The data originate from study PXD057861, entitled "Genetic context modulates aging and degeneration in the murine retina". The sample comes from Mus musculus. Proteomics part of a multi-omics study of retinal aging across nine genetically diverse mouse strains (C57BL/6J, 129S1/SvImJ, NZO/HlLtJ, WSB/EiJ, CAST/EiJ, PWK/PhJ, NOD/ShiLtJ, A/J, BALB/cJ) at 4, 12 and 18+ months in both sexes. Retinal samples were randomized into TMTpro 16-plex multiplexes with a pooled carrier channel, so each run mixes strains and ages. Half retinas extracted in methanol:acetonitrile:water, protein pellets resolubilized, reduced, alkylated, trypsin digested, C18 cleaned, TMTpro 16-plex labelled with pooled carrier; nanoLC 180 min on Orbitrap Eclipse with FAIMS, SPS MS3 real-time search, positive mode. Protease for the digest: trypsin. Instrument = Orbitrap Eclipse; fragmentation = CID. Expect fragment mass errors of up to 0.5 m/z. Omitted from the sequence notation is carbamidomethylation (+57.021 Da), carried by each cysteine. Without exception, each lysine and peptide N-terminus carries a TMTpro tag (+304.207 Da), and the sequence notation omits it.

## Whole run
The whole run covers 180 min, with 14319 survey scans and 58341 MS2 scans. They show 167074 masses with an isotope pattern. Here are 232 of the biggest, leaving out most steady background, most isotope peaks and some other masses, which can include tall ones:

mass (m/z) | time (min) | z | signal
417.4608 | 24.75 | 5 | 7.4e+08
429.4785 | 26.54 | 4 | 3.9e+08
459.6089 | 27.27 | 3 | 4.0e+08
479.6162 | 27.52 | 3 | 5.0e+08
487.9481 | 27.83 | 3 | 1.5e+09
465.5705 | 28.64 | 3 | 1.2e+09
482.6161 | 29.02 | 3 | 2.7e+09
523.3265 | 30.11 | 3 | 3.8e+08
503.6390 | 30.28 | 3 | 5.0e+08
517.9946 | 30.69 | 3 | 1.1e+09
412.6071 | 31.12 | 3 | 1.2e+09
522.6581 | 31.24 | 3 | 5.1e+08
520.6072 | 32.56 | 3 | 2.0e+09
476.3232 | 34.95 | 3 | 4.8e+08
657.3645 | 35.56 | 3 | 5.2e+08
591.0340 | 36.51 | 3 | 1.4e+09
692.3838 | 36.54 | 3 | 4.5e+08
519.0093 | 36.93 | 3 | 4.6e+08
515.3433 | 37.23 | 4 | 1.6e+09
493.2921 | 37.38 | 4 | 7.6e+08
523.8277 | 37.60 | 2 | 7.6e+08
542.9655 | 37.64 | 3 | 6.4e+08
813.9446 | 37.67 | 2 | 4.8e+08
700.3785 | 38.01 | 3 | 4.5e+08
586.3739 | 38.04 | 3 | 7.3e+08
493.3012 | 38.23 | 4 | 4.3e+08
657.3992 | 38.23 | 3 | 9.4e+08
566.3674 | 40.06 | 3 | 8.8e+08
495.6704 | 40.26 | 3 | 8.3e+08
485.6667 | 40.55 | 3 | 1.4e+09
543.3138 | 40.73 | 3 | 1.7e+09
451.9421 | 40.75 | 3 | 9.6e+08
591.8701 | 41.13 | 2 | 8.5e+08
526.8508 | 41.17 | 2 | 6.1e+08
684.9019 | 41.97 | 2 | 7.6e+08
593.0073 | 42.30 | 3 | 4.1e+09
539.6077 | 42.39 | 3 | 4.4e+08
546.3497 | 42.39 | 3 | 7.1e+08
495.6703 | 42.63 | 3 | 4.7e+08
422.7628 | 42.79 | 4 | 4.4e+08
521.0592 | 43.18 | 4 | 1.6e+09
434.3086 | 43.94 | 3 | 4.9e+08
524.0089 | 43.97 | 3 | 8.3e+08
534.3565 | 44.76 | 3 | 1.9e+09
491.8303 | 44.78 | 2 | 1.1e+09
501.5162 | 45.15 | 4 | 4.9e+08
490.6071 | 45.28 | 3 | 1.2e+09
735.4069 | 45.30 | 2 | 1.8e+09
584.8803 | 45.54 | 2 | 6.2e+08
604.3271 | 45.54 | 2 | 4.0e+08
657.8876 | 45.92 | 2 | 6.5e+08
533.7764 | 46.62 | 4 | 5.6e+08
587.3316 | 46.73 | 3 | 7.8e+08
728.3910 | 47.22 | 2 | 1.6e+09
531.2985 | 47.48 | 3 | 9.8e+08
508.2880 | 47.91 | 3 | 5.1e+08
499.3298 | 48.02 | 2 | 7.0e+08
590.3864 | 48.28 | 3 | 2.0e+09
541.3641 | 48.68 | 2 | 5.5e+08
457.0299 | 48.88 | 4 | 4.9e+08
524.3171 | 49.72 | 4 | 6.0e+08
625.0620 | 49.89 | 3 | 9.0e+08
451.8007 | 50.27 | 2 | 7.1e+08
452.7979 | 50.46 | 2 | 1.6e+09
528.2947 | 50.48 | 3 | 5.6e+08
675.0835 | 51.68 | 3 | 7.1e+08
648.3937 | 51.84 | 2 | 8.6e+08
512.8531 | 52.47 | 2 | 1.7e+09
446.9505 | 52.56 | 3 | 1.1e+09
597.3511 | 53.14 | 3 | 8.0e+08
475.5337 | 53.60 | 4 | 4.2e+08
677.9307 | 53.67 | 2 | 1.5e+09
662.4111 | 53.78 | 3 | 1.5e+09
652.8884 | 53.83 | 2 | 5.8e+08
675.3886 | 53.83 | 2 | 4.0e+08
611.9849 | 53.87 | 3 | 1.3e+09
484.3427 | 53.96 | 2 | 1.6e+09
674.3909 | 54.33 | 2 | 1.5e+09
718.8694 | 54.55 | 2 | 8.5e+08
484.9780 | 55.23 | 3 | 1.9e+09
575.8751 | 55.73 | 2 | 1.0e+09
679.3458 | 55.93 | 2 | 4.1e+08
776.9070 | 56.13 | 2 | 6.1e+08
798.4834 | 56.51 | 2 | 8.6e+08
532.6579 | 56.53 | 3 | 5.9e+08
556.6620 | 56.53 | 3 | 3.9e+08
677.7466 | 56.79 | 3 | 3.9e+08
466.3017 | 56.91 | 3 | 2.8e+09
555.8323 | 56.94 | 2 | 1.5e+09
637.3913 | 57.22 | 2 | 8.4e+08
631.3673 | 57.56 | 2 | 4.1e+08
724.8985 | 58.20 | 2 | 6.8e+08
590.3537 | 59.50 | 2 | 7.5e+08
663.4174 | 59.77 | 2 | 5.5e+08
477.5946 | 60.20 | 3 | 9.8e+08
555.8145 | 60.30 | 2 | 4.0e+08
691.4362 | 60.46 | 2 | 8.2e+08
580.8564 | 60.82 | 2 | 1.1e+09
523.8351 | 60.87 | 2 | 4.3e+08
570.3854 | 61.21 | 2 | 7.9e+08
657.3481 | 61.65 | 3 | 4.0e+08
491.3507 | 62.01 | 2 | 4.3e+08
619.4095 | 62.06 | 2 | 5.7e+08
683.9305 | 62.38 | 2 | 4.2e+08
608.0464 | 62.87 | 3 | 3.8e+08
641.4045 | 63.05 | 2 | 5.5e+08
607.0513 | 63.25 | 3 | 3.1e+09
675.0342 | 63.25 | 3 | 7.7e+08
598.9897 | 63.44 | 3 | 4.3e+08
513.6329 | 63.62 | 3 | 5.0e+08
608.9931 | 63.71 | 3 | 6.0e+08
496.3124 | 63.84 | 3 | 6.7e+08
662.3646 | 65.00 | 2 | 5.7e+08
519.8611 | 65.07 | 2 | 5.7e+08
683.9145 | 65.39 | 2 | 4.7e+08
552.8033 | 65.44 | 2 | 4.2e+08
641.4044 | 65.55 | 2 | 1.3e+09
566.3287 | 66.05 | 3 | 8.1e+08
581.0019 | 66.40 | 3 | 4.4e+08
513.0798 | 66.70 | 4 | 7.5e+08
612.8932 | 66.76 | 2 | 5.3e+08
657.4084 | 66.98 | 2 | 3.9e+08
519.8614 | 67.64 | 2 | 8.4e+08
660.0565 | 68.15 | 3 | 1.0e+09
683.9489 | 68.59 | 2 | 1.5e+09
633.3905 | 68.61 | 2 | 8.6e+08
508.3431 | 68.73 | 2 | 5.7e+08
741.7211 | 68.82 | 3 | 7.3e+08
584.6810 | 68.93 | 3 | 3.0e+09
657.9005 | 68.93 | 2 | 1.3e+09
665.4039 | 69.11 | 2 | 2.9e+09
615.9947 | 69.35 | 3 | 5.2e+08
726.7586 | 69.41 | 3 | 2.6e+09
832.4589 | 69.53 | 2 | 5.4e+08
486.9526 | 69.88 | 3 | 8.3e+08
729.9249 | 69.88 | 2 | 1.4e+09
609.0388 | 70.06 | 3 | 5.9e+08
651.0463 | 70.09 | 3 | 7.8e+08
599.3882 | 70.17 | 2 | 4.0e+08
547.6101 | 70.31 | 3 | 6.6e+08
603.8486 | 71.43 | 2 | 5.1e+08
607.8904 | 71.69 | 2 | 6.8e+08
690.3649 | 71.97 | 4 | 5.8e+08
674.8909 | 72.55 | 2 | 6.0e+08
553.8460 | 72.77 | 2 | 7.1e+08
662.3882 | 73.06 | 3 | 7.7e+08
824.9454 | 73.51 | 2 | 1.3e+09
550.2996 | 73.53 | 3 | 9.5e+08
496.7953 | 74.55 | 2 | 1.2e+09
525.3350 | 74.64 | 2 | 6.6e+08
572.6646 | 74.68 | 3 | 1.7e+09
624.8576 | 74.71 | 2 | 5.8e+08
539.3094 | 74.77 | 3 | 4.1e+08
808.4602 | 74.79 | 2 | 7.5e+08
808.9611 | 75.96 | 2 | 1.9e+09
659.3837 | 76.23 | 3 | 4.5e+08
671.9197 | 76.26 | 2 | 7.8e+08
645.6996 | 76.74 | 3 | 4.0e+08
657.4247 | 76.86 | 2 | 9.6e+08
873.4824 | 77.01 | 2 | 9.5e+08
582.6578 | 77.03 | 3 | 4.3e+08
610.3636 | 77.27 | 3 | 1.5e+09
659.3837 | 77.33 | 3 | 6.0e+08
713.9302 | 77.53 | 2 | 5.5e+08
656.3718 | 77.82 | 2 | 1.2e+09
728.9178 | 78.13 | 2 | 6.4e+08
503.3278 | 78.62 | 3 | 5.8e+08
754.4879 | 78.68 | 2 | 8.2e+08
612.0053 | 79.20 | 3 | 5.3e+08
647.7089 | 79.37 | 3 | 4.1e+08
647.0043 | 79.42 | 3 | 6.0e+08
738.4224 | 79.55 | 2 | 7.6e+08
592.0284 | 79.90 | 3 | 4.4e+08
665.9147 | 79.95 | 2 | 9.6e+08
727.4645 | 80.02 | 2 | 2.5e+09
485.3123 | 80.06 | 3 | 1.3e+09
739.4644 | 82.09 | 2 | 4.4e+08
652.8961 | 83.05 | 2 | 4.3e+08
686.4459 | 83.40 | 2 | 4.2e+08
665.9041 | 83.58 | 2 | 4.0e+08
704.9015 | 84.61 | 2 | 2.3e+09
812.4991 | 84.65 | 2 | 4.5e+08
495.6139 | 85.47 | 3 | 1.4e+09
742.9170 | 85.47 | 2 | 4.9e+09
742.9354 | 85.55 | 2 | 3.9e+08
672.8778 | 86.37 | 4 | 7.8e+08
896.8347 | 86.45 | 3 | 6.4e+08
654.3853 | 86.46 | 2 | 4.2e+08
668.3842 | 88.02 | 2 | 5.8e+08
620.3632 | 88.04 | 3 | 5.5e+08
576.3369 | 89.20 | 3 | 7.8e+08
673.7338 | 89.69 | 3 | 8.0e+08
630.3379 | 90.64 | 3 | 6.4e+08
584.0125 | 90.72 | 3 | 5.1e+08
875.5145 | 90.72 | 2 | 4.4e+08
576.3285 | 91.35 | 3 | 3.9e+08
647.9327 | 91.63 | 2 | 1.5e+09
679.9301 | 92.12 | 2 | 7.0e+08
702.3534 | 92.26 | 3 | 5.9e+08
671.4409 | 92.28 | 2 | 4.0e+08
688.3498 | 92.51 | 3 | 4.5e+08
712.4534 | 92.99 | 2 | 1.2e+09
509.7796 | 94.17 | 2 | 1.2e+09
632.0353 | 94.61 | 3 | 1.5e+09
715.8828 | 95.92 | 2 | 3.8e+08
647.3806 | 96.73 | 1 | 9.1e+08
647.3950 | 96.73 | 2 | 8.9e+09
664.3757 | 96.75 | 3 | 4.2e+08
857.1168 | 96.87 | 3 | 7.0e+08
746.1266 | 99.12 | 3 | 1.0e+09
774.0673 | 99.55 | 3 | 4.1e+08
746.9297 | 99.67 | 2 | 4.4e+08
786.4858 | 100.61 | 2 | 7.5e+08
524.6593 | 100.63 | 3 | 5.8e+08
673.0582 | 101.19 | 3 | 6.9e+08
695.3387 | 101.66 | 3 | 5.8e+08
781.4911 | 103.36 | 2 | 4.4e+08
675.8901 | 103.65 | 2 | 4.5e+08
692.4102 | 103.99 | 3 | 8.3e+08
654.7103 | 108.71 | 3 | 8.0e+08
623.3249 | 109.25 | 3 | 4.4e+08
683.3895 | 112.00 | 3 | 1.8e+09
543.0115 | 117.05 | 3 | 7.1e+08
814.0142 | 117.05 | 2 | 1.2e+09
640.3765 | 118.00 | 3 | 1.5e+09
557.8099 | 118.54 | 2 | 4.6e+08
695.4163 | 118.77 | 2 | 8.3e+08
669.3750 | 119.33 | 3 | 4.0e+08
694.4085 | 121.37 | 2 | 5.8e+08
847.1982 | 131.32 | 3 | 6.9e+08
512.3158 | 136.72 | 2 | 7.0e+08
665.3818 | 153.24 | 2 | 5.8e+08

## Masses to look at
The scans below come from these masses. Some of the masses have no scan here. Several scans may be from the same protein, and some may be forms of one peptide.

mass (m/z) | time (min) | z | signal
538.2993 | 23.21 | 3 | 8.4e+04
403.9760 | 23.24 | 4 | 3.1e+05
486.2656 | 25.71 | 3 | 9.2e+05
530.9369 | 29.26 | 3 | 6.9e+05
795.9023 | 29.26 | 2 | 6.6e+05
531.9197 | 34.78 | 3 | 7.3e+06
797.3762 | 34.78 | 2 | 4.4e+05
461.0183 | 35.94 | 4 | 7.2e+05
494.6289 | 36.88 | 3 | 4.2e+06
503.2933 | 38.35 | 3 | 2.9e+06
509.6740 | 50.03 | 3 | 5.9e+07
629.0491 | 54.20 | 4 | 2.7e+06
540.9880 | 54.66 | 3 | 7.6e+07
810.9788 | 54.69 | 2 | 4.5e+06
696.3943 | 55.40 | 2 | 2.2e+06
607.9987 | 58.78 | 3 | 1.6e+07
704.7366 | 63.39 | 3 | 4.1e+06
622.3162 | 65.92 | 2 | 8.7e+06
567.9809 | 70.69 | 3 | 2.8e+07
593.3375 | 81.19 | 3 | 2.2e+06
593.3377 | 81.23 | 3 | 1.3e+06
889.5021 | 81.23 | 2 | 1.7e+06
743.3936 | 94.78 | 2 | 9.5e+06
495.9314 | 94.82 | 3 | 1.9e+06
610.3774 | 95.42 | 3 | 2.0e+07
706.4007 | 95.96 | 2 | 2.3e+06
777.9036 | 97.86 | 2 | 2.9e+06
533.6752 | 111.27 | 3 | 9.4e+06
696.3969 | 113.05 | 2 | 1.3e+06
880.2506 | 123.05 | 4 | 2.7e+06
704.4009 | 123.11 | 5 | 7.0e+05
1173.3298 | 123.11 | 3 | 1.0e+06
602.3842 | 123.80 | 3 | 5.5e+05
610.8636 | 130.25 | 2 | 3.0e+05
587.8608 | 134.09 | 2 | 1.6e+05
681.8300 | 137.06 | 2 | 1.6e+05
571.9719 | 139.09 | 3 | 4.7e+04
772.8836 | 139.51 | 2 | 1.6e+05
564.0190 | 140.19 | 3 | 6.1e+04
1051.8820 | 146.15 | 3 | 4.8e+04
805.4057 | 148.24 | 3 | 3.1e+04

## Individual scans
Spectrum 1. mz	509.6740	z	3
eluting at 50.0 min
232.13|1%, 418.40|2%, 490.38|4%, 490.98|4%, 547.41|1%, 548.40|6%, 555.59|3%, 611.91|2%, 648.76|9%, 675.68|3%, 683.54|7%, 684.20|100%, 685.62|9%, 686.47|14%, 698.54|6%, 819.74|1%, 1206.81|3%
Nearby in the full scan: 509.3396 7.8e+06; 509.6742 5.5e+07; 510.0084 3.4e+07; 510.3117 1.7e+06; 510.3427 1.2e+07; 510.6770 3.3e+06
Suggested sequence: not identified

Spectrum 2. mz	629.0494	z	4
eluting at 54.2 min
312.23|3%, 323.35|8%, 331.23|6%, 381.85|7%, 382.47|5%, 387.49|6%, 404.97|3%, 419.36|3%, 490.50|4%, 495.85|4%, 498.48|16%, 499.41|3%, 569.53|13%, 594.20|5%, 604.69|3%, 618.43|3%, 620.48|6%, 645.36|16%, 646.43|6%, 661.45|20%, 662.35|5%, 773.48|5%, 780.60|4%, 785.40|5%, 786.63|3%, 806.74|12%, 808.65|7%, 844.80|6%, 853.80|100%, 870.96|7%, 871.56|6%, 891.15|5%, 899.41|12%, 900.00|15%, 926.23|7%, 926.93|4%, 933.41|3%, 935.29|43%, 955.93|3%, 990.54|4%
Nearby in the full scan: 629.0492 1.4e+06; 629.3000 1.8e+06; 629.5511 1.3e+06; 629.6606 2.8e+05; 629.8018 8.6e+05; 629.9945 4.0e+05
Suggested sequence: NANGFPYREEEEGAFGEHR, 0.99
Peak labels: y2+ 312.23; y4+ 498.48; y5+ 645.36; y5++ 323.35; y7+ 773.48; y14++ 853.80; y14+++ 569.53; b1+ 419.36; b2+ 490.50; b4+ 661.45; b5+ 808.65; b11++ 806.74; b12++ 870.96; b13++ 899.41; b14++ 935.29; y4+ isotope 499.41; y5+ isotope 646.43; b4+ isotope 662.35

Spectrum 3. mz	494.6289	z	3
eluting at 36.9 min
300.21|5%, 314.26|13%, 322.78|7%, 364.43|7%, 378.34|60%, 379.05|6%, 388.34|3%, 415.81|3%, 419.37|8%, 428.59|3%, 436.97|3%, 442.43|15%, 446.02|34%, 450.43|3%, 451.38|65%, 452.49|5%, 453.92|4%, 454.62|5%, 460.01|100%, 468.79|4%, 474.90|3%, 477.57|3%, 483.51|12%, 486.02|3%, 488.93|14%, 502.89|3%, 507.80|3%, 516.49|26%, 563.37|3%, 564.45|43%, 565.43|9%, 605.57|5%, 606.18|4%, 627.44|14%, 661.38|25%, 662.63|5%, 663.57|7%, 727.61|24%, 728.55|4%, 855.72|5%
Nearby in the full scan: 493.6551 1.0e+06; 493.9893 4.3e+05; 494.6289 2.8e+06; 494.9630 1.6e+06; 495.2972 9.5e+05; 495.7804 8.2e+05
Suggested sequence: HGQQYLK, 0.99
Peak labels: y1+ 451.38; y2+ 564.45; y3+ 727.61; y3++ 364.43; y4+ 855.72; y4++ 428.59; b1+ 442.43; b3+ 627.44; b3++ 314.26; b4++ 378.34; b5++ 460.01; b6++ 516.49; y5-H2O++ 483.51; parent-H2O+++ 488.93; y1+ isotope 452.49; y2+ isotope 565.43; y3+ isotope 728.55

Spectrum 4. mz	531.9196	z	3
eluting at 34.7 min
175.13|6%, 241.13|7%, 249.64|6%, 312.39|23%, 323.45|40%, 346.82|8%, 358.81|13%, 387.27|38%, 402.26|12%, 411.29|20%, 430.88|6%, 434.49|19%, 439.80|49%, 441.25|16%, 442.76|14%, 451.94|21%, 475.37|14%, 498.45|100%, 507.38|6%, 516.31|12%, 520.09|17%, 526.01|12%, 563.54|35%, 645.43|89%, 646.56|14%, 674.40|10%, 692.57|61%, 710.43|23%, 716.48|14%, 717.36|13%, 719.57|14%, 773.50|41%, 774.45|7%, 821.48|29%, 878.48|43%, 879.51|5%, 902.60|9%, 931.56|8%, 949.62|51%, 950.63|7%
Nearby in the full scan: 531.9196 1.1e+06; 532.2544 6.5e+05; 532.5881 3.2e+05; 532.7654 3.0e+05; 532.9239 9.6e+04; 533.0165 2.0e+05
Relative to scan 2, this peptide measures about 919.43 Da lighter. The peaks in common include scan 2's y2+, y4+, y5+, y5++ and y7+. Moved by the same mass, divided by the ion's charge: scan 2's b11++ to 346.82 (b3++ here), b12++ to 411.29 (b4++ here), b13++ to 439.80 (b5++ here), b14++ to 475.37 (b6++ here).
Suggested sequence: EEEEGAFGEHR, 0.99
Peak labels: y1+ 175.13; y2+ 312.39; y3+ 441.25; y4+ 498.45; y4++ 249.64; y5+ 645.43; y5++ 323.45; y6+ 716.48; y6++ 358.81; y7+ 773.50; y7++ 387.27; y8+ 902.60; y8++ 451.94; y9++ 516.31; b1+ 434.49; b2+ 563.54; b3+ 692.57; b3++ 346.82; b4+ 821.48; b4++ 411.29; b5+ 878.48; b5++ 439.80; b6+ 949.62; b6++ 475.37; b10++ 710.43; y9-H2O++ 507.38; b3-H2O+ 674.40; b5-H2O++ 430.88; b6-H2O+ 931.56; parent-H2O+++ 526.01; y5+ isotope 646.56; y7+ isotope 774.45; b5+ isotope 879.51; b6+ isotope 950.63

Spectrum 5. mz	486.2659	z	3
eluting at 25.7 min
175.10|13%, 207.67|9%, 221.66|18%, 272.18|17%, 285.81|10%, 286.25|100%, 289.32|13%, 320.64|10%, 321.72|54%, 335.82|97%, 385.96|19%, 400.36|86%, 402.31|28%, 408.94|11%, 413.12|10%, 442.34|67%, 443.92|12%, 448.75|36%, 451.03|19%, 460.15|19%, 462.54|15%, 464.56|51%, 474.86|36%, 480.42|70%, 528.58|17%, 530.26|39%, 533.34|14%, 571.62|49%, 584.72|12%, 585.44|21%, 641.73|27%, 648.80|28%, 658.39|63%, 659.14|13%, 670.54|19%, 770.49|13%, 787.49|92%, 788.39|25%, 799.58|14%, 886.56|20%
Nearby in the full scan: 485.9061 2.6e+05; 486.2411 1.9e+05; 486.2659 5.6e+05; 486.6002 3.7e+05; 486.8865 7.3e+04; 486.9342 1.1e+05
Suggested sequence: HEVEQQNIR, 0.99
Peak labels: y1+ 175.10; y3+ 402.31; y4+ 530.26; y5+ 658.39; y6+ 787.49; y7+ 886.56; y7++ 443.92; b1+ 442.34; b1++ 221.66; b2++ 286.25; b3+ 670.54; b3++ 335.82; b4+ 799.58; b4++ 400.36; b5++ 464.56; b6++ 528.58; b7++ 585.44; y6-NH3+ 770.49; parent-H2O+++ 480.42; y6+ isotope 788.39

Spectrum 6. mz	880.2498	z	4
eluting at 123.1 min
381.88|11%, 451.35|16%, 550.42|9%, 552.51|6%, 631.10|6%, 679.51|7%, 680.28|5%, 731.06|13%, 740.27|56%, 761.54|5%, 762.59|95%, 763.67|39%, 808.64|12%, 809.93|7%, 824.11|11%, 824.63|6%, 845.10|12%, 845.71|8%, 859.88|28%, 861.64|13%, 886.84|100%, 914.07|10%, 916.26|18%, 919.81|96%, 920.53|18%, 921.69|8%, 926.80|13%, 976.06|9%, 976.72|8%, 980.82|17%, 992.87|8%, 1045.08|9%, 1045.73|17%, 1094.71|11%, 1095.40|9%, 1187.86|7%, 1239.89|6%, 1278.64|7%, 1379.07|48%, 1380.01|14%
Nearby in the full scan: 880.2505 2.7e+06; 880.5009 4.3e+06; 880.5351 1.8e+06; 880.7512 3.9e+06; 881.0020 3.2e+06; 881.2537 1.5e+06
Suggested sequence: DVEVLEGKPIYVDCFGNLVPLTK, 0.90
Peak labels: y1+ 451.35; y2+ 552.51; y4+ 762.59; y4++ 381.88; y5+ 861.64; y18+++ 886.84; b8++ 740.27; b10++ 845.10; b11++ 926.80; b12++ 976.06; b19++ 1379.07; y4+ isotope 763.67

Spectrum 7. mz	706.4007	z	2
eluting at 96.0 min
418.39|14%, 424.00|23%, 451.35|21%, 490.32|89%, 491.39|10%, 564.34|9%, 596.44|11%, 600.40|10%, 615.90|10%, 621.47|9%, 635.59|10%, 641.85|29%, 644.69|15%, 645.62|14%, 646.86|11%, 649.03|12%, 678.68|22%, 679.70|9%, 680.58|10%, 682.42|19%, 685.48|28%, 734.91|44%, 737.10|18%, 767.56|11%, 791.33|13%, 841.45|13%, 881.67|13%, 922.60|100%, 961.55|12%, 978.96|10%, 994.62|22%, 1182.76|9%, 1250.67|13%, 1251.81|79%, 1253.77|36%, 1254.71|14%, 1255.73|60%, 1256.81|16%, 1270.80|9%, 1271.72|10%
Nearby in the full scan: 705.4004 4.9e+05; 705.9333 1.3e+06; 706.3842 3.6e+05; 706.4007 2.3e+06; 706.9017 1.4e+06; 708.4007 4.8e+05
Suggested sequence: LLIYDSMPR, 0.95
Peak labels: y4+ 490.32; y8+ 994.62; b1+ 418.39; b3+ 644.69; b5+ 922.60; y4+ isotope 491.39

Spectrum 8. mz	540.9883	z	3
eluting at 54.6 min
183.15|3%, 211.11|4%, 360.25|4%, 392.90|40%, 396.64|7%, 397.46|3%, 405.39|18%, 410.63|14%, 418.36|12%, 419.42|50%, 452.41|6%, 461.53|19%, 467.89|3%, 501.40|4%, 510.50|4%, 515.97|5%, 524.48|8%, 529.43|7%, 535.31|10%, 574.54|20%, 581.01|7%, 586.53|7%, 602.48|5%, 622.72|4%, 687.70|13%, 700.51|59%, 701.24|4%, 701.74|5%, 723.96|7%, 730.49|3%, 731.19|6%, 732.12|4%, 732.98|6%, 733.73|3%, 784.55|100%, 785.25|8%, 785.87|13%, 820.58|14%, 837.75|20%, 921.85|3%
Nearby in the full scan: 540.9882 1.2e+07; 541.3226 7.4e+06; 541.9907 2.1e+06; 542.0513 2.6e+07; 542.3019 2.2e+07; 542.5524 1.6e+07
Suggested sequence: LPANHPLLTGQR, 0.99
Peak labels: y3+ 360.25; y5+ 574.54; y6+ 687.70; y7+ 784.55; y7++ 392.90; y8+ 921.85; y11++ 602.48; b1+ 418.36; b3+ 586.53; b4+ 700.51; b5+ 837.75; b5++ 419.42; b6++ 467.89; b7++ 524.48; b8++ 581.01; b5-NH3+ 820.58; b5-H2O++ 410.63; y4+ or y8++ 461.53; parent-H2O+++ 535.31

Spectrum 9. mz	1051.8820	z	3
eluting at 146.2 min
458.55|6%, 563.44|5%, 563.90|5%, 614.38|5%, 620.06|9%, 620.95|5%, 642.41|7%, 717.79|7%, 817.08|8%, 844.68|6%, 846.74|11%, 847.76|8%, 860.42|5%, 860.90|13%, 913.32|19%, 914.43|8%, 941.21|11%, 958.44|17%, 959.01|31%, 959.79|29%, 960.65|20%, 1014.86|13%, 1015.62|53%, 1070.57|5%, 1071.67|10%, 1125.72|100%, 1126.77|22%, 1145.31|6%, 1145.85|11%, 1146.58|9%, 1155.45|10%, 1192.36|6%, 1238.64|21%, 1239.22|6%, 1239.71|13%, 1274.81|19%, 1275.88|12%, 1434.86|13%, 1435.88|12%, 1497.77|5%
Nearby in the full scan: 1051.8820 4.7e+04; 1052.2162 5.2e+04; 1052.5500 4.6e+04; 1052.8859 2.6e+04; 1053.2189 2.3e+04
Suggested sequence: IEDALLWECPVGDILPDPSDYK, 0.90
Peak labels: y2+ 614.38; y7+ 1125.72; y7++ 563.44; y8+ 1238.64; y8++ 620.06; y13++ 860.90; b5+ 846.74; b7+ 1145.85; b8+ 1274.81; b9+ 1434.86; b12++ 844.68; b14++ 958.44; y7+ isotope 1126.77; b8+ isotope 1275.88; b9+ isotope 1435.88

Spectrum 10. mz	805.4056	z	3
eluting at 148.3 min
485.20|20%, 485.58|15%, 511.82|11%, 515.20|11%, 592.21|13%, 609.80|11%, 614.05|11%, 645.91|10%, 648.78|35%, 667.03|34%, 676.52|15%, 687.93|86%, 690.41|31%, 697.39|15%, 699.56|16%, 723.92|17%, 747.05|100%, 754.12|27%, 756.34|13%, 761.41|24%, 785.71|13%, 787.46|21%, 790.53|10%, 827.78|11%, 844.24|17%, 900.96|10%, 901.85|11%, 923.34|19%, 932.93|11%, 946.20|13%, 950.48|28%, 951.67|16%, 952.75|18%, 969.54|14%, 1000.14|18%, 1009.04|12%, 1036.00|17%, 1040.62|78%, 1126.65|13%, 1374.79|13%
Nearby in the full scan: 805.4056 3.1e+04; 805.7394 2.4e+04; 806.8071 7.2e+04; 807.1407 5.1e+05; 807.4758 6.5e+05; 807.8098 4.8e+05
Suggested sequence: SLDADYAPLQQFFVVMEH, 0.90
Peak labels: y4+ 515.20; y6+ 761.41; y11+ 1374.79; y11++ 687.93; b6+ 969.54; b7+ 1040.62; b11++ 754.12; b12++ 827.78; b13++ 900.96; b14++ 950.48; b15++ 1000.14

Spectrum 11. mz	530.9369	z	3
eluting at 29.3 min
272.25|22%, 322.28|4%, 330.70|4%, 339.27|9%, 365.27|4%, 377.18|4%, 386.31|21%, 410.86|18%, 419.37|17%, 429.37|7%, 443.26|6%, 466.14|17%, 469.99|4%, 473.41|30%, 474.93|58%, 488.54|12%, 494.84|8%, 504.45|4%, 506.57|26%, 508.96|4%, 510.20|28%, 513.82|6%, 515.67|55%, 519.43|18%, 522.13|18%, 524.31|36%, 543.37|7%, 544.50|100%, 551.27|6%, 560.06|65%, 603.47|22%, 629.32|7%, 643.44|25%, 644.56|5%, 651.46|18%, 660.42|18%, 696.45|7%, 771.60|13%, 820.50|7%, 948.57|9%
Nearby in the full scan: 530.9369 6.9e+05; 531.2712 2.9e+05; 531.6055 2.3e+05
Suggested sequence: NSPGCQVASNPR, 0.99
Peak labels: y2+ 272.25; y3+ 386.31; y4+ 473.41; y5+ 544.50; y6+ 643.44; y6++ 322.28; y7+ 771.60; y9++ 494.84; y10++ 543.37; b1+ 419.37; b3+ 603.47; b5+ 820.50; b5++ 410.86; b6+ 948.57; b6++ 474.93; b7++ 524.31; b8++ 560.06; b7-H2O++ 515.67; b10-H2O++ 651.46; y8++ or b6-H2O++ 466.14; b4+ or b10++ 660.42; y6+ isotope 644.56

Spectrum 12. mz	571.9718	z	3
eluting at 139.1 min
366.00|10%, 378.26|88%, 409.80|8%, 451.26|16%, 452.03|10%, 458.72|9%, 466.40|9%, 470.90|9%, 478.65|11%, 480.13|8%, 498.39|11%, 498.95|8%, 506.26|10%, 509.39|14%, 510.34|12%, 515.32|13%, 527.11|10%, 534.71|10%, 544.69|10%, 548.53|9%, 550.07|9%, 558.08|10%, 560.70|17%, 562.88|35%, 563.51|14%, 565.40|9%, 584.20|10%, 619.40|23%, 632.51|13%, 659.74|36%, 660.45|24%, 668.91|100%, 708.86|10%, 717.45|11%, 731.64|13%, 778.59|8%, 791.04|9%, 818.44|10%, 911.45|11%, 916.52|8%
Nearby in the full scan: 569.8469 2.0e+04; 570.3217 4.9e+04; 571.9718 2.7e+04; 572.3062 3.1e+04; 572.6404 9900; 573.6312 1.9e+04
Suggested sequence: VLDVSNSFAVPFD, 0.90
Peak labels: y3+ 378.26; y5+ 548.53; b3+ 632.51; b4+ 731.64; b5+ 818.44; b8++ 584.20; b9++ 619.40; b10++ 668.91; b11++ 717.45; b12++ 791.04

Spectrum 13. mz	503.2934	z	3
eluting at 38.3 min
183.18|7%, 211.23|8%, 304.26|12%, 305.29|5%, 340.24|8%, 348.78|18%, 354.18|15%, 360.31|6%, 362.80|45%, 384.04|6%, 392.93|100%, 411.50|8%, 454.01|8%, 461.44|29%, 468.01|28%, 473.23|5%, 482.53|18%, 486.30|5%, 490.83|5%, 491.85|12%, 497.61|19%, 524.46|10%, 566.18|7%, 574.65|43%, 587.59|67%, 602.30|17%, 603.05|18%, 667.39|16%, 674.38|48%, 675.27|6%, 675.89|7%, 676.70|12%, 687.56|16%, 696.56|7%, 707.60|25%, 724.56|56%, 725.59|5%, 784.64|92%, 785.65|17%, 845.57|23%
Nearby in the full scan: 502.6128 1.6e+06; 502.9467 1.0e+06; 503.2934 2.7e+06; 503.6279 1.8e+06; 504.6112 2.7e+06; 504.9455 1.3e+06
Relative to scan 8, the neutral mass is about 113.08 Da lighter. Recurring here: scan 8's y3+, y6+, y7+ and y7++. Shifted by that mass, divided by the ion's charge: that scan's b4+ to 587.59 (b3+ here), b5+ to 724.56 (b4+ here), b5++ to 362.80 (b4++ here), b6++ to 411.50 (b5++ here), b7++ to 468.01 (b6++ here).
Suggested sequence: PANHPLLTGQR, 0.99
Peak labels: y3+ 360.31; y4+ 461.44; y6+ 687.56; y7+ 784.64; y7++ 392.93; b3+ 587.59; b4+ 724.56; b4++ 362.80; b5++ 411.50; b6++ 468.01; b7++ 524.46; b10++ 667.39; y7-H2O++ 384.04; b4-NH3+ 707.60; b8-H2O++ 566.18; a4+ 696.56; y5+ or b8++ 574.65; parent-H2O+++ 497.61; b4+ isotope 725.59; y7+ isotope 785.65

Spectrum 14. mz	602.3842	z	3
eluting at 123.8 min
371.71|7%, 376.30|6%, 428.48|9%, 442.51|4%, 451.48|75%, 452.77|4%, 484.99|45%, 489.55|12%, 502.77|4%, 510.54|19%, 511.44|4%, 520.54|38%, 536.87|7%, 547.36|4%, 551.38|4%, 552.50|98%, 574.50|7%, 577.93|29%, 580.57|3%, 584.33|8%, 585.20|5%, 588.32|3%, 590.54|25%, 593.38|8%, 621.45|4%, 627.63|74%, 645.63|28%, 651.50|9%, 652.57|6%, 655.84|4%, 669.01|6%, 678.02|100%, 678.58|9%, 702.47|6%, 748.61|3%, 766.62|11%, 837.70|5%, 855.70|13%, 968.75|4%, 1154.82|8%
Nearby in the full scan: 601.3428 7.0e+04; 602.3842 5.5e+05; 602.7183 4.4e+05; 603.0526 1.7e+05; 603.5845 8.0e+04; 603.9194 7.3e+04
Suggested sequence: LNIPLLADVTK, 0.99
Peak labels: y1+ 451.48; y2+ 552.50; y3+ 651.50; y4+ 766.62; b3+ 645.63; b5+ 855.70; b5++ 428.48; b6+ 968.75; b6++ 484.99; b7++ 520.54; b8+ 1154.82; b8++ 577.93; b9++ 627.63; b10++ 678.02; y4-H2O+ 748.61; b10-H2O++ 669.01

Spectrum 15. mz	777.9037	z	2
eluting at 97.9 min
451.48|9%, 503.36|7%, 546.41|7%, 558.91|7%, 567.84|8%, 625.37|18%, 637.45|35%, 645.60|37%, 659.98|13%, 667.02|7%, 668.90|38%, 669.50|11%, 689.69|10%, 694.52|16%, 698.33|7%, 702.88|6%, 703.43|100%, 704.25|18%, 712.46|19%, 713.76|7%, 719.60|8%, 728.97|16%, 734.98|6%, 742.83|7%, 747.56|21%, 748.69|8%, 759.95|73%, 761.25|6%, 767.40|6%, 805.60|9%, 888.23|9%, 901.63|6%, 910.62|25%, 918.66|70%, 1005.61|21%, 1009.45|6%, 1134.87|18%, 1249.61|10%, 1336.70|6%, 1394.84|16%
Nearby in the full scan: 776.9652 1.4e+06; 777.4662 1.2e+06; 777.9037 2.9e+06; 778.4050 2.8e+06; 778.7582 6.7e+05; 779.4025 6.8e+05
Suggested sequence: QIVCISEDSSL, 0.99
Peak labels: y6+ 637.45; y8+ 910.62; y9+ 1009.45; b2+ 546.41; b3+ 645.60; b4+ 805.60; b5+ 918.66; b6+ 1005.61; b7+ 1134.87; b8+ 1249.61; b9+ 1336.70; b5-NH3+ 901.63

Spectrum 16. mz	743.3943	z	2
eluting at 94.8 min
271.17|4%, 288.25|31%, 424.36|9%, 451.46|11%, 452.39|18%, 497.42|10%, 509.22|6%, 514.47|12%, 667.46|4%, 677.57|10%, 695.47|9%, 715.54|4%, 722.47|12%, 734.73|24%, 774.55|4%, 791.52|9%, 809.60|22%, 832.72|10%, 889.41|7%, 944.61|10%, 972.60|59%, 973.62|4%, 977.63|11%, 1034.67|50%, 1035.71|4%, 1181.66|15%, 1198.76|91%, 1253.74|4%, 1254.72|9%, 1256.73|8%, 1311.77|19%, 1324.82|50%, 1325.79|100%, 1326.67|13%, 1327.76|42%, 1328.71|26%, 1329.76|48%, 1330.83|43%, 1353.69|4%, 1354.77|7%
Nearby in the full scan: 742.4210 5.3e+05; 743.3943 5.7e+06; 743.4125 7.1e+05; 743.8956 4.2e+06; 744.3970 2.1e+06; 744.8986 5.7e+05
Suggested sequence: FGWNYPEIR, 0.99
Peak labels: y2+ 288.25; y4+ 514.47; y6+ 791.52; y7+ 977.63; y8+ 1034.67; b1+ 452.39; b3+ 695.47; b4+ 809.60; b5+ 972.60; b7+ 1198.76; b8+ 1311.77; y2-NH3+ 271.17; y4-NH3+ 497.42; y6-NH3+ 774.55; b7-NH3+ 1181.66; a1+ 424.36; a3+ 667.46; a5+ 944.61; y5+ or b3-H2O+ 677.57; parent-H2O++ 734.73; b5+ isotope 973.62; y8+ isotope 1035.71

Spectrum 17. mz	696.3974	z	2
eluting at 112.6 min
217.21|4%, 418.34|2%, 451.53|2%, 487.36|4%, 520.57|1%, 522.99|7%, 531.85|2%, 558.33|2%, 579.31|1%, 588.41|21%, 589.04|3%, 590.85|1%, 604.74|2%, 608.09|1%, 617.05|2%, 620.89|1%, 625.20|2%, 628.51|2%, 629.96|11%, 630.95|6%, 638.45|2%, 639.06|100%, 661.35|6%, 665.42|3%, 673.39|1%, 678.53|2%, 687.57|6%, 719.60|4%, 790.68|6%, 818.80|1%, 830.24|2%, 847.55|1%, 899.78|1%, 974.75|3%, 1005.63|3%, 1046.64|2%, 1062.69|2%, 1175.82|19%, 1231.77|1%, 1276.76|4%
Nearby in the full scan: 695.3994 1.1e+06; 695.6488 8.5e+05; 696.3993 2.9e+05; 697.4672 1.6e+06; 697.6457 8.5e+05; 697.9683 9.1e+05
Suggested sequence: LGMIAGGTGITP, 0.99
Peak labels: y2+ 217.21; y11+ 974.75; b1+ 418.34; b4+ 719.60; b5+ 790.68; b6+ 847.55; b8+ 1005.63; b9+ 1062.69; b10+ 1175.82; b11+ 1276.76; b3-H2O+ 588.41; parent-H2O++ 687.57

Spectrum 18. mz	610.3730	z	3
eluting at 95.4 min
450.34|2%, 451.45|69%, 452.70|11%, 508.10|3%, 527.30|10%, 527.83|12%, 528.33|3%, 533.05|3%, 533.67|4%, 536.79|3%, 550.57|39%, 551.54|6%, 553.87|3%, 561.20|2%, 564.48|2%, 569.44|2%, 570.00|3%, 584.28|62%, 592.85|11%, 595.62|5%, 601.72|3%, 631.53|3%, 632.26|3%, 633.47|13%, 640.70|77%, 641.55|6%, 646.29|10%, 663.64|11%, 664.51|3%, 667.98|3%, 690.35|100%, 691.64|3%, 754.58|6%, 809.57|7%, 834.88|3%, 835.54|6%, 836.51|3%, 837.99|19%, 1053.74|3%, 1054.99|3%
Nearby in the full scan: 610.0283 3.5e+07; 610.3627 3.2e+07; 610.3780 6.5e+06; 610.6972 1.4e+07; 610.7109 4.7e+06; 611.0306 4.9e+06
Suggested sequence: TGYLEQGLLVK, 0.90
Peak labels: y1+ 451.45; y2+ 550.57; y3+ 663.64; b7+ 1053.74; b7++ 527.30; b8++ 584.28; b9++ 640.70; b10++ 690.35; y2+ isotope 551.54; y3+ isotope 664.51

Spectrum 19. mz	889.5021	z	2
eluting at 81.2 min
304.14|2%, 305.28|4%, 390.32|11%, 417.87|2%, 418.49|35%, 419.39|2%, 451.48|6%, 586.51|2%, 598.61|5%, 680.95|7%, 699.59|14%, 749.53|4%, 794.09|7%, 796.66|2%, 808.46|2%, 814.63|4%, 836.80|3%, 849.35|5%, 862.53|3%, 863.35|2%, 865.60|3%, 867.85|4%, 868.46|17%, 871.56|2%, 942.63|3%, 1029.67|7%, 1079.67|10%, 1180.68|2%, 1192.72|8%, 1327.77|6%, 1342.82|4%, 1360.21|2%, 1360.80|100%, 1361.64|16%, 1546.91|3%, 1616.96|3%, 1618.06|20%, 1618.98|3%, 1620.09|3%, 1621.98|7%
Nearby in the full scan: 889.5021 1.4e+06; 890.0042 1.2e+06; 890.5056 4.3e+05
Suggested sequence: IPAYSQDTFK, 0.99
Peak labels: y1+ 451.48; y2+ 598.61; y3+ 699.59; y4+ 814.63; y5+ 942.63; y6+ 1029.67; y7+ 1192.72; y9+ 1360.80; y9++ 680.95; b1+ 418.49; b3+ 586.51; b4+ 749.53; b7+ 1079.67; b8+ 1180.68; b9+ 1327.77; y4-H2O+ 796.66; y9-H2O+ 1342.82; a1+ 390.32; b1+ isotope 419.39; y9+ isotope 1361.64

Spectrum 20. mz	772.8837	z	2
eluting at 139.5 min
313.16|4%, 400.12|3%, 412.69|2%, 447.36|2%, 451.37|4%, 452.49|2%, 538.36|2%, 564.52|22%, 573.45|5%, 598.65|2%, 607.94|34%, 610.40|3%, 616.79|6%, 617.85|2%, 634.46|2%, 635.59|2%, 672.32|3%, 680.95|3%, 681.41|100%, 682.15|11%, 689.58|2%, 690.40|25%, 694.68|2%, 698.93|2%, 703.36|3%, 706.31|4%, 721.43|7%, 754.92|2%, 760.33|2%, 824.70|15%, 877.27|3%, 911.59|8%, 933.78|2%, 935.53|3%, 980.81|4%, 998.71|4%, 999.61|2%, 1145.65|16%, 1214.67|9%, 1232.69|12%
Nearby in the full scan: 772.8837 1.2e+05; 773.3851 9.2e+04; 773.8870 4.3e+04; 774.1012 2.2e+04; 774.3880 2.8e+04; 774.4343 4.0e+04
Suggested sequence: AAYDVSSFSFF, 0.99
Peak labels: y2+ 313.16; y5+ 634.46; y6+ 721.43; y8+ 935.53; b2+ 447.36; b3+ 610.40; b5+ 824.70; b6+ 911.59; b7+ 998.71; b8+ 1145.65; b9+ 1232.69; y6-H2O+ 703.36; b9-H2O+ 1214.67; b7+ isotope 999.61

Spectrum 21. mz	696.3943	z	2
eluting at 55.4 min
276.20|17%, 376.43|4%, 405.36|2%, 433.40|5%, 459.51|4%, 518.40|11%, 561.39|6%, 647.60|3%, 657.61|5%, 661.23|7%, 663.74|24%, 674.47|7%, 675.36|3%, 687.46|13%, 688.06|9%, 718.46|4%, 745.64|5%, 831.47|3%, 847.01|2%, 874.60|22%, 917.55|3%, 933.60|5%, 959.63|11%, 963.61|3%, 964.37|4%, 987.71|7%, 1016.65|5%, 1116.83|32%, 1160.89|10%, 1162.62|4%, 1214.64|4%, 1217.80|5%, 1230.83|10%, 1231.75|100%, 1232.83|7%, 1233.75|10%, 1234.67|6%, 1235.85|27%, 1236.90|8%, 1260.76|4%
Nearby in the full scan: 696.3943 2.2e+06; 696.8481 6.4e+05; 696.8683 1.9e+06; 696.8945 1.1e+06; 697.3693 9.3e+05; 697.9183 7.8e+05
Suggested sequence: TAAVALQEER, 0.80
Peak labels: y3+ 433.40; y4+ 561.39; y5+ 674.47; b4+ 647.60; b5+ 718.46; b7+ 959.63; b9+ 1217.80; b2-H2O+ 459.51; parent-H2O++ 687.46; y5+ isotope 675.36

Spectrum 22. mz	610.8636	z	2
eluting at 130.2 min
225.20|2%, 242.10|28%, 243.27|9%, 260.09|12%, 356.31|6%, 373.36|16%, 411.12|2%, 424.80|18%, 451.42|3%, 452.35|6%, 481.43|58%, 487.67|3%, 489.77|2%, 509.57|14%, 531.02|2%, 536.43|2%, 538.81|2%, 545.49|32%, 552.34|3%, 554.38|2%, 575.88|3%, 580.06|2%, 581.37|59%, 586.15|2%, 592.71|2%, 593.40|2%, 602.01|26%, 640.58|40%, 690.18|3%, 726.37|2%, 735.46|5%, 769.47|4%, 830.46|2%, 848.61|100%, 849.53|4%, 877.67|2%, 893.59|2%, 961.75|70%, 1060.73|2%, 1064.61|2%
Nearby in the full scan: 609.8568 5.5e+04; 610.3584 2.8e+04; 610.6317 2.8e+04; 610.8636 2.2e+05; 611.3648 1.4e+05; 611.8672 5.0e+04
Suggested sequence: FEPGILQL, 0.99
Peak labels: y2+ 260.09; y3+ 373.36; y6+ 640.58; y7+ 769.47; b1+ 452.35; b2+ 581.37; b4+ 735.46; b5+ 848.61; b6+ 961.75; y2-H2O+ 242.10; y3-NH3+ 356.31; b5-H2O+ 830.46; parent-H2O++ 602.01; b5+ isotope 849.53

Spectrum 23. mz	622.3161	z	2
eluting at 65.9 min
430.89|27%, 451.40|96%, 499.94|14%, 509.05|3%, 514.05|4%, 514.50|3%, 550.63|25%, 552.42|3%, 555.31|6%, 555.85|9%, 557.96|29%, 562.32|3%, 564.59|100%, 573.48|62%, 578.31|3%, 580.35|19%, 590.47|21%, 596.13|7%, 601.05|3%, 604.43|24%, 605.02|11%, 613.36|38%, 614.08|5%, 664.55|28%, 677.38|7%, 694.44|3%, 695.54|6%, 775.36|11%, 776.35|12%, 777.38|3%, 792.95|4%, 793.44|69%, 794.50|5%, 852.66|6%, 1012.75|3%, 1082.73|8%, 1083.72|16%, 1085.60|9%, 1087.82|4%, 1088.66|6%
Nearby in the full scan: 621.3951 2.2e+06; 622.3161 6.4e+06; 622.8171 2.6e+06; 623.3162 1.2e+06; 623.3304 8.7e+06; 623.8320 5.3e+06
Suggested sequence: unknown

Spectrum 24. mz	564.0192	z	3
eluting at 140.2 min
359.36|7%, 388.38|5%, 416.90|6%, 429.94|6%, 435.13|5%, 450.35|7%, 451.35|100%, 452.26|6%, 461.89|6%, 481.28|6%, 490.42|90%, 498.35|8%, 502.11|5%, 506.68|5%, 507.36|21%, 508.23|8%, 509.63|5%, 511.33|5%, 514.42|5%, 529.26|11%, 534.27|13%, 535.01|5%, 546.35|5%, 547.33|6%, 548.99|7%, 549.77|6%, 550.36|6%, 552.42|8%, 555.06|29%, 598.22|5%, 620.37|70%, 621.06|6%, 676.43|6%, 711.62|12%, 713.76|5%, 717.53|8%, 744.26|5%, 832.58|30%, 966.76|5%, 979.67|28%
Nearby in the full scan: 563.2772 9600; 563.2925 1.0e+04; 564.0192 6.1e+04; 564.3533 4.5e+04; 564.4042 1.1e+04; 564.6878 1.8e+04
Suggested sequence: SLLVDFFLK, 0.98
Peak labels: y1+ 451.35; y3+ 711.62; y4++ 429.94; b4+ 717.53; b4++ 359.36; b5+ 832.58; b5++ 416.90; b6+ 979.67; b6++ 490.42; b8++ 620.37; b7-H2O++ 555.06; y1+ isotope 452.26

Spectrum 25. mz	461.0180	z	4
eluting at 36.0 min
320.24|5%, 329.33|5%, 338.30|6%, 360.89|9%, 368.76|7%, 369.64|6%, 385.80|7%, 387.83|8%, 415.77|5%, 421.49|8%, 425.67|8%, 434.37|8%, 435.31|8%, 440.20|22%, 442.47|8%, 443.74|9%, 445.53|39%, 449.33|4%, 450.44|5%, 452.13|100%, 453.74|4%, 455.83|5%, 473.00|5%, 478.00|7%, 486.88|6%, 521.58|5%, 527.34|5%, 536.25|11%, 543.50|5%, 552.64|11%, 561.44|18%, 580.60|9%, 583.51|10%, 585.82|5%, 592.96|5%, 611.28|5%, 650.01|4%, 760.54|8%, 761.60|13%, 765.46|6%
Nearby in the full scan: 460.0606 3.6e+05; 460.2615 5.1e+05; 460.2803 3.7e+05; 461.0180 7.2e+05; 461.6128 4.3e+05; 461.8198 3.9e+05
Suggested sequence: HTNLVPHGTEK, 0.99
Peak labels: y6++ 486.88; y7++ 536.25; y8++ 592.96; y9++ 650.01; b1+ 442.47; b7++ 552.64; b8+++ 387.83; b9+++ 421.49; y1-NH3+ 434.37; y2+ or b8++ 580.60

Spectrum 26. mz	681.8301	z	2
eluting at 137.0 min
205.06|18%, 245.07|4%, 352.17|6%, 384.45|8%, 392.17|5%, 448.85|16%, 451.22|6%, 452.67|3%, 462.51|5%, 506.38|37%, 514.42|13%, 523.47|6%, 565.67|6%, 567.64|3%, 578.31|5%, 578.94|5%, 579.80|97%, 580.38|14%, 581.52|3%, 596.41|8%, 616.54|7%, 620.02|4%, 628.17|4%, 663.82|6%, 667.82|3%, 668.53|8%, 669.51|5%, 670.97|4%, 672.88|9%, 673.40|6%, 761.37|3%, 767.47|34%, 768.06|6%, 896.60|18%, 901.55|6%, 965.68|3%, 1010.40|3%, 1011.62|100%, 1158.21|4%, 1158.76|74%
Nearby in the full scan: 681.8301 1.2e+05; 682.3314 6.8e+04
Suggested sequence: FDTVEDFW, 0.99
Peak labels: y1+ 205.06; y2+ 352.17; y4+ 596.41; b2+ 567.64; b3+ 668.53; b4+ 767.47; b5+ 896.60; b6+ 1011.62; b7+ 1158.76; y4-H2O+ 578.31; parent-H2O++ 672.88; b3+ isotope 669.51

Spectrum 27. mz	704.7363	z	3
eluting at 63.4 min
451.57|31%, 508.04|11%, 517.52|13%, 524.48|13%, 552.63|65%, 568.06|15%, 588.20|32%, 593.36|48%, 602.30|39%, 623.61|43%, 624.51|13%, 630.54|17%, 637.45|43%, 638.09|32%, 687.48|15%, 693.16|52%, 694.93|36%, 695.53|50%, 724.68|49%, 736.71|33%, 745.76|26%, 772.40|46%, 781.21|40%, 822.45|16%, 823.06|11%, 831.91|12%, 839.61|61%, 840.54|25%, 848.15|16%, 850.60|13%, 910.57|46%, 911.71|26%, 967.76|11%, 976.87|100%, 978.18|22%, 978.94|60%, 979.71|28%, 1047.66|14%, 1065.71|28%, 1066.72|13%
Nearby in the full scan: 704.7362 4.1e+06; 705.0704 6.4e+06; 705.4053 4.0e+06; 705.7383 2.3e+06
Suggested sequence: IVIGYQSHADTATK, 0.99
Peak labels: y1+ 451.57; y2+ 552.63; y3+ 623.61; y4+ 724.68; y5+ 839.61; y6+ 910.57; y7+ 1047.66; y8++ 568.06; y13++ 848.15; b2+ 517.52; b3+ 630.54; b4+ 687.48; b5+ 850.60; b6+ 978.94; b7+ 1065.71; b8++ 602.30; b9++ 637.45; b10++ 694.93; b11++ 745.76; b12++ 781.21; b13++ 831.91; y7++ or b7-H2O++ 524.48; y3+ isotope 624.51; y5+ isotope 840.54; y6+ isotope 911.71; b7+ isotope 1066.72

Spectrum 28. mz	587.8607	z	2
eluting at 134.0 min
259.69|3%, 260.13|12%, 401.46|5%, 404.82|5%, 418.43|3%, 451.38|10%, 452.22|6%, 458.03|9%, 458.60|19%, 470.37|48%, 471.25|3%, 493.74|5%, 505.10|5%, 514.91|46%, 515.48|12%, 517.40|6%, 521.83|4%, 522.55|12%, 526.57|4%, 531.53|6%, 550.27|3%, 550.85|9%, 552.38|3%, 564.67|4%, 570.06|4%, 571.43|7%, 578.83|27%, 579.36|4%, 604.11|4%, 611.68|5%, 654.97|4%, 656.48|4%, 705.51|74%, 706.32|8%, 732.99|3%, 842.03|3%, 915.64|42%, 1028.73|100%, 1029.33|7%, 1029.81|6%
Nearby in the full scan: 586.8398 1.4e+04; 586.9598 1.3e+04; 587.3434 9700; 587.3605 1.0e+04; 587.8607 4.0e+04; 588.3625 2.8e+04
Suggested sequence: none found

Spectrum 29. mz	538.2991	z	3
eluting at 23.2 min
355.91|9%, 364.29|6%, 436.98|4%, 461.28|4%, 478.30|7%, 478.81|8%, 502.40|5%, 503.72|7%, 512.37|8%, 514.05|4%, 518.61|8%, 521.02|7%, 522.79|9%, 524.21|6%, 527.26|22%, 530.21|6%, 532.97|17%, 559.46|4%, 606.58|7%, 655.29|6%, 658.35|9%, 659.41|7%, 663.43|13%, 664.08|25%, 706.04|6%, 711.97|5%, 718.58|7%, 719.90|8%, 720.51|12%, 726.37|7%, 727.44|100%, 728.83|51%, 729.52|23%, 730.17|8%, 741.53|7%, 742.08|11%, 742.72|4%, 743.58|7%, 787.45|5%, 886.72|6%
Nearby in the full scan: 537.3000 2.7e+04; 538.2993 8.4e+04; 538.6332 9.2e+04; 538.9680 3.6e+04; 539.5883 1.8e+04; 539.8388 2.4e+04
Against scan 5, this peptide measures about 156.10 Da heavier. Recurring here: scan 5's y4+, y5+ and y6+. Shifted by that mass, divided by the ion's charge: that scan's b4++ to 478.30 (b5++ here), b7++ to 663.43 (b8++ here).
Suggested sequence: RHEVEQQNIR, 0.99
Peak labels: y4+ 530.21; y5+ 658.35; y6+ 787.45; b1+ 461.28; b3+ 727.44; b5++ 478.30; b8++ 663.43; b9++ 719.90; y4-H2O+ 512.37

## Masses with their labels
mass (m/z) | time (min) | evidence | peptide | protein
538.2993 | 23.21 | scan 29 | RHEVEQQNIR | Taok3
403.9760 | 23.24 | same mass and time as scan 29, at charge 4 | RHEVEQQNIR | Taok3
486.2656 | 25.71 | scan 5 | HEVEQQNIR | Taok3
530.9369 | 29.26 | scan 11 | NSPGCQVASNPR | Xrn2
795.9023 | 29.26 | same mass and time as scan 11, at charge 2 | NSPGCQVASNPR | Xrn2
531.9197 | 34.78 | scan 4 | EEEEGAFGEHR | Map2
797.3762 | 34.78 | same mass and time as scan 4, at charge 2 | EEEEGAFGEHR | Map2
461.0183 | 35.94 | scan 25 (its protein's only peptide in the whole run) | HTNLVPHGTEK | Mug1 (rests on one peptide)
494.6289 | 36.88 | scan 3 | HGQQYLK | Ano2
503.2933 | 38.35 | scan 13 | PANHPLLTGQR | Atp6v1a
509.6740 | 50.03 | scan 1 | no label | -
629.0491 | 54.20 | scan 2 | NANGFPYREEEEGAFGEHR | Map2
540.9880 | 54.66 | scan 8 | LPANHPLLTGQR | Atp6v1a
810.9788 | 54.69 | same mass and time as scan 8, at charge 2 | LPANHPLLTGQR | Atp6v1a
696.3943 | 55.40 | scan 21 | TAAVALQEER (uncertain) | Acad8, if the peptide is right
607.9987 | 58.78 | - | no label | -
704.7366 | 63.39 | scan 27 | IVIGYQSHADTATK | Eif4e
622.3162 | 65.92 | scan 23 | no label | -
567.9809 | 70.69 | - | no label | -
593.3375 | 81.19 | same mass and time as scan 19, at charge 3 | IPAYSQDTFK | Rpn1
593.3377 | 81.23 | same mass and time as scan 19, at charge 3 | IPAYSQDTFK | Rpn1
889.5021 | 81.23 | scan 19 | IPAYSQDTFK | Rpn1
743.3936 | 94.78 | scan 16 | FGWNYPEIR | Cnga1
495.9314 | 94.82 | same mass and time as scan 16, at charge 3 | FGWNYPEIR | Cnga1
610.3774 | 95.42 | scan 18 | TGYLEQGLLVK | Cnga1
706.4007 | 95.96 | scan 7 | LLIYDSMPR | Sntb1
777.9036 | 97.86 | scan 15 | QIVCISEDSSL | Ptgr2
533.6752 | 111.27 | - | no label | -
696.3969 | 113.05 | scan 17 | LGMIAGGTGITP | Cyb5r1 (or a close relative)
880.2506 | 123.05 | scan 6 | DVEVLEGKPIYVDCFGNLVPLTK | Ank2
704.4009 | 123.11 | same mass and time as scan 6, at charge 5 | DVEVLEGKPIYVDCFGNLVPLTK | Ank2
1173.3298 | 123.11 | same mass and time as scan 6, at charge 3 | DVEVLEGKPIYVDCFGNLVPLTK | Ank2
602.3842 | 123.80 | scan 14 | LNIPLLADVTK | Prdx2
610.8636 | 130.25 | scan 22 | FEPGILQL | Ptgr2
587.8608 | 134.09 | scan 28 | no label | -
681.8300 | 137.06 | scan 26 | FDTVEDFW | Eif4e
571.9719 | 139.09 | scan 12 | VLDVSNSFAVPFD | Psmd7
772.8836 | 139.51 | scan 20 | AAYDVSSFSFF | Ykt6
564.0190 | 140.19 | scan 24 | SLLVDFFLK | Ano2
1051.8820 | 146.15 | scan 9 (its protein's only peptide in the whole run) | IEDALLWECPVGDILPDPSDYK | Dcaf17 (rests on one peptide)
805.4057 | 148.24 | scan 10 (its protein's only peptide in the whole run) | SLDADYAPLQQFFVVMEH | Rufy1 (rests on one peptide)

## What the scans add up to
- Scans 2 and 4: 2 peptides of Microtubule-associated protein 2 (Map2, P20357). These scans cover residues 44-62 of its 1828 residues.
- Scans 3 and 24: 2 peptides of Anoctamin-2 (Ano2, Q8CFW1). These scans cover residues 33-39 and 942-950 of its 1002 residues.
- Scans 5 and 29: 2 peptides of Serine/threonine-protein kinase TAO3 (Taok3, Q8BYC6). These scans cover residues 623-632 of its 898 residues.
- Scans 8 and 13: 2 peptides of V-type proton ATPase catalytic subunit A (Atp6v1a, P50516). These scans cover residues 221-232 of its 617 residues.
- Scans 15 and 22: 2 peptides of Prostaglandin reductase 2 (Ptgr2, Q8VDQ1). These scans cover residues 296-303 and 341-351 of its 351 residues.
- Scans 16 and 18: 2 peptides of Cyclic nucleotide-gated channel alpha-1 (Cnga1, P29974). These scans cover residues 213-223 and 255-263 of its 684 residues.
- Scans 26 and 27: 2 peptides of Eukaryotic translation initiation factor 4E (Eif4e, P63073). These scans cover residues 66-73 and 193-206 of its 217 residues.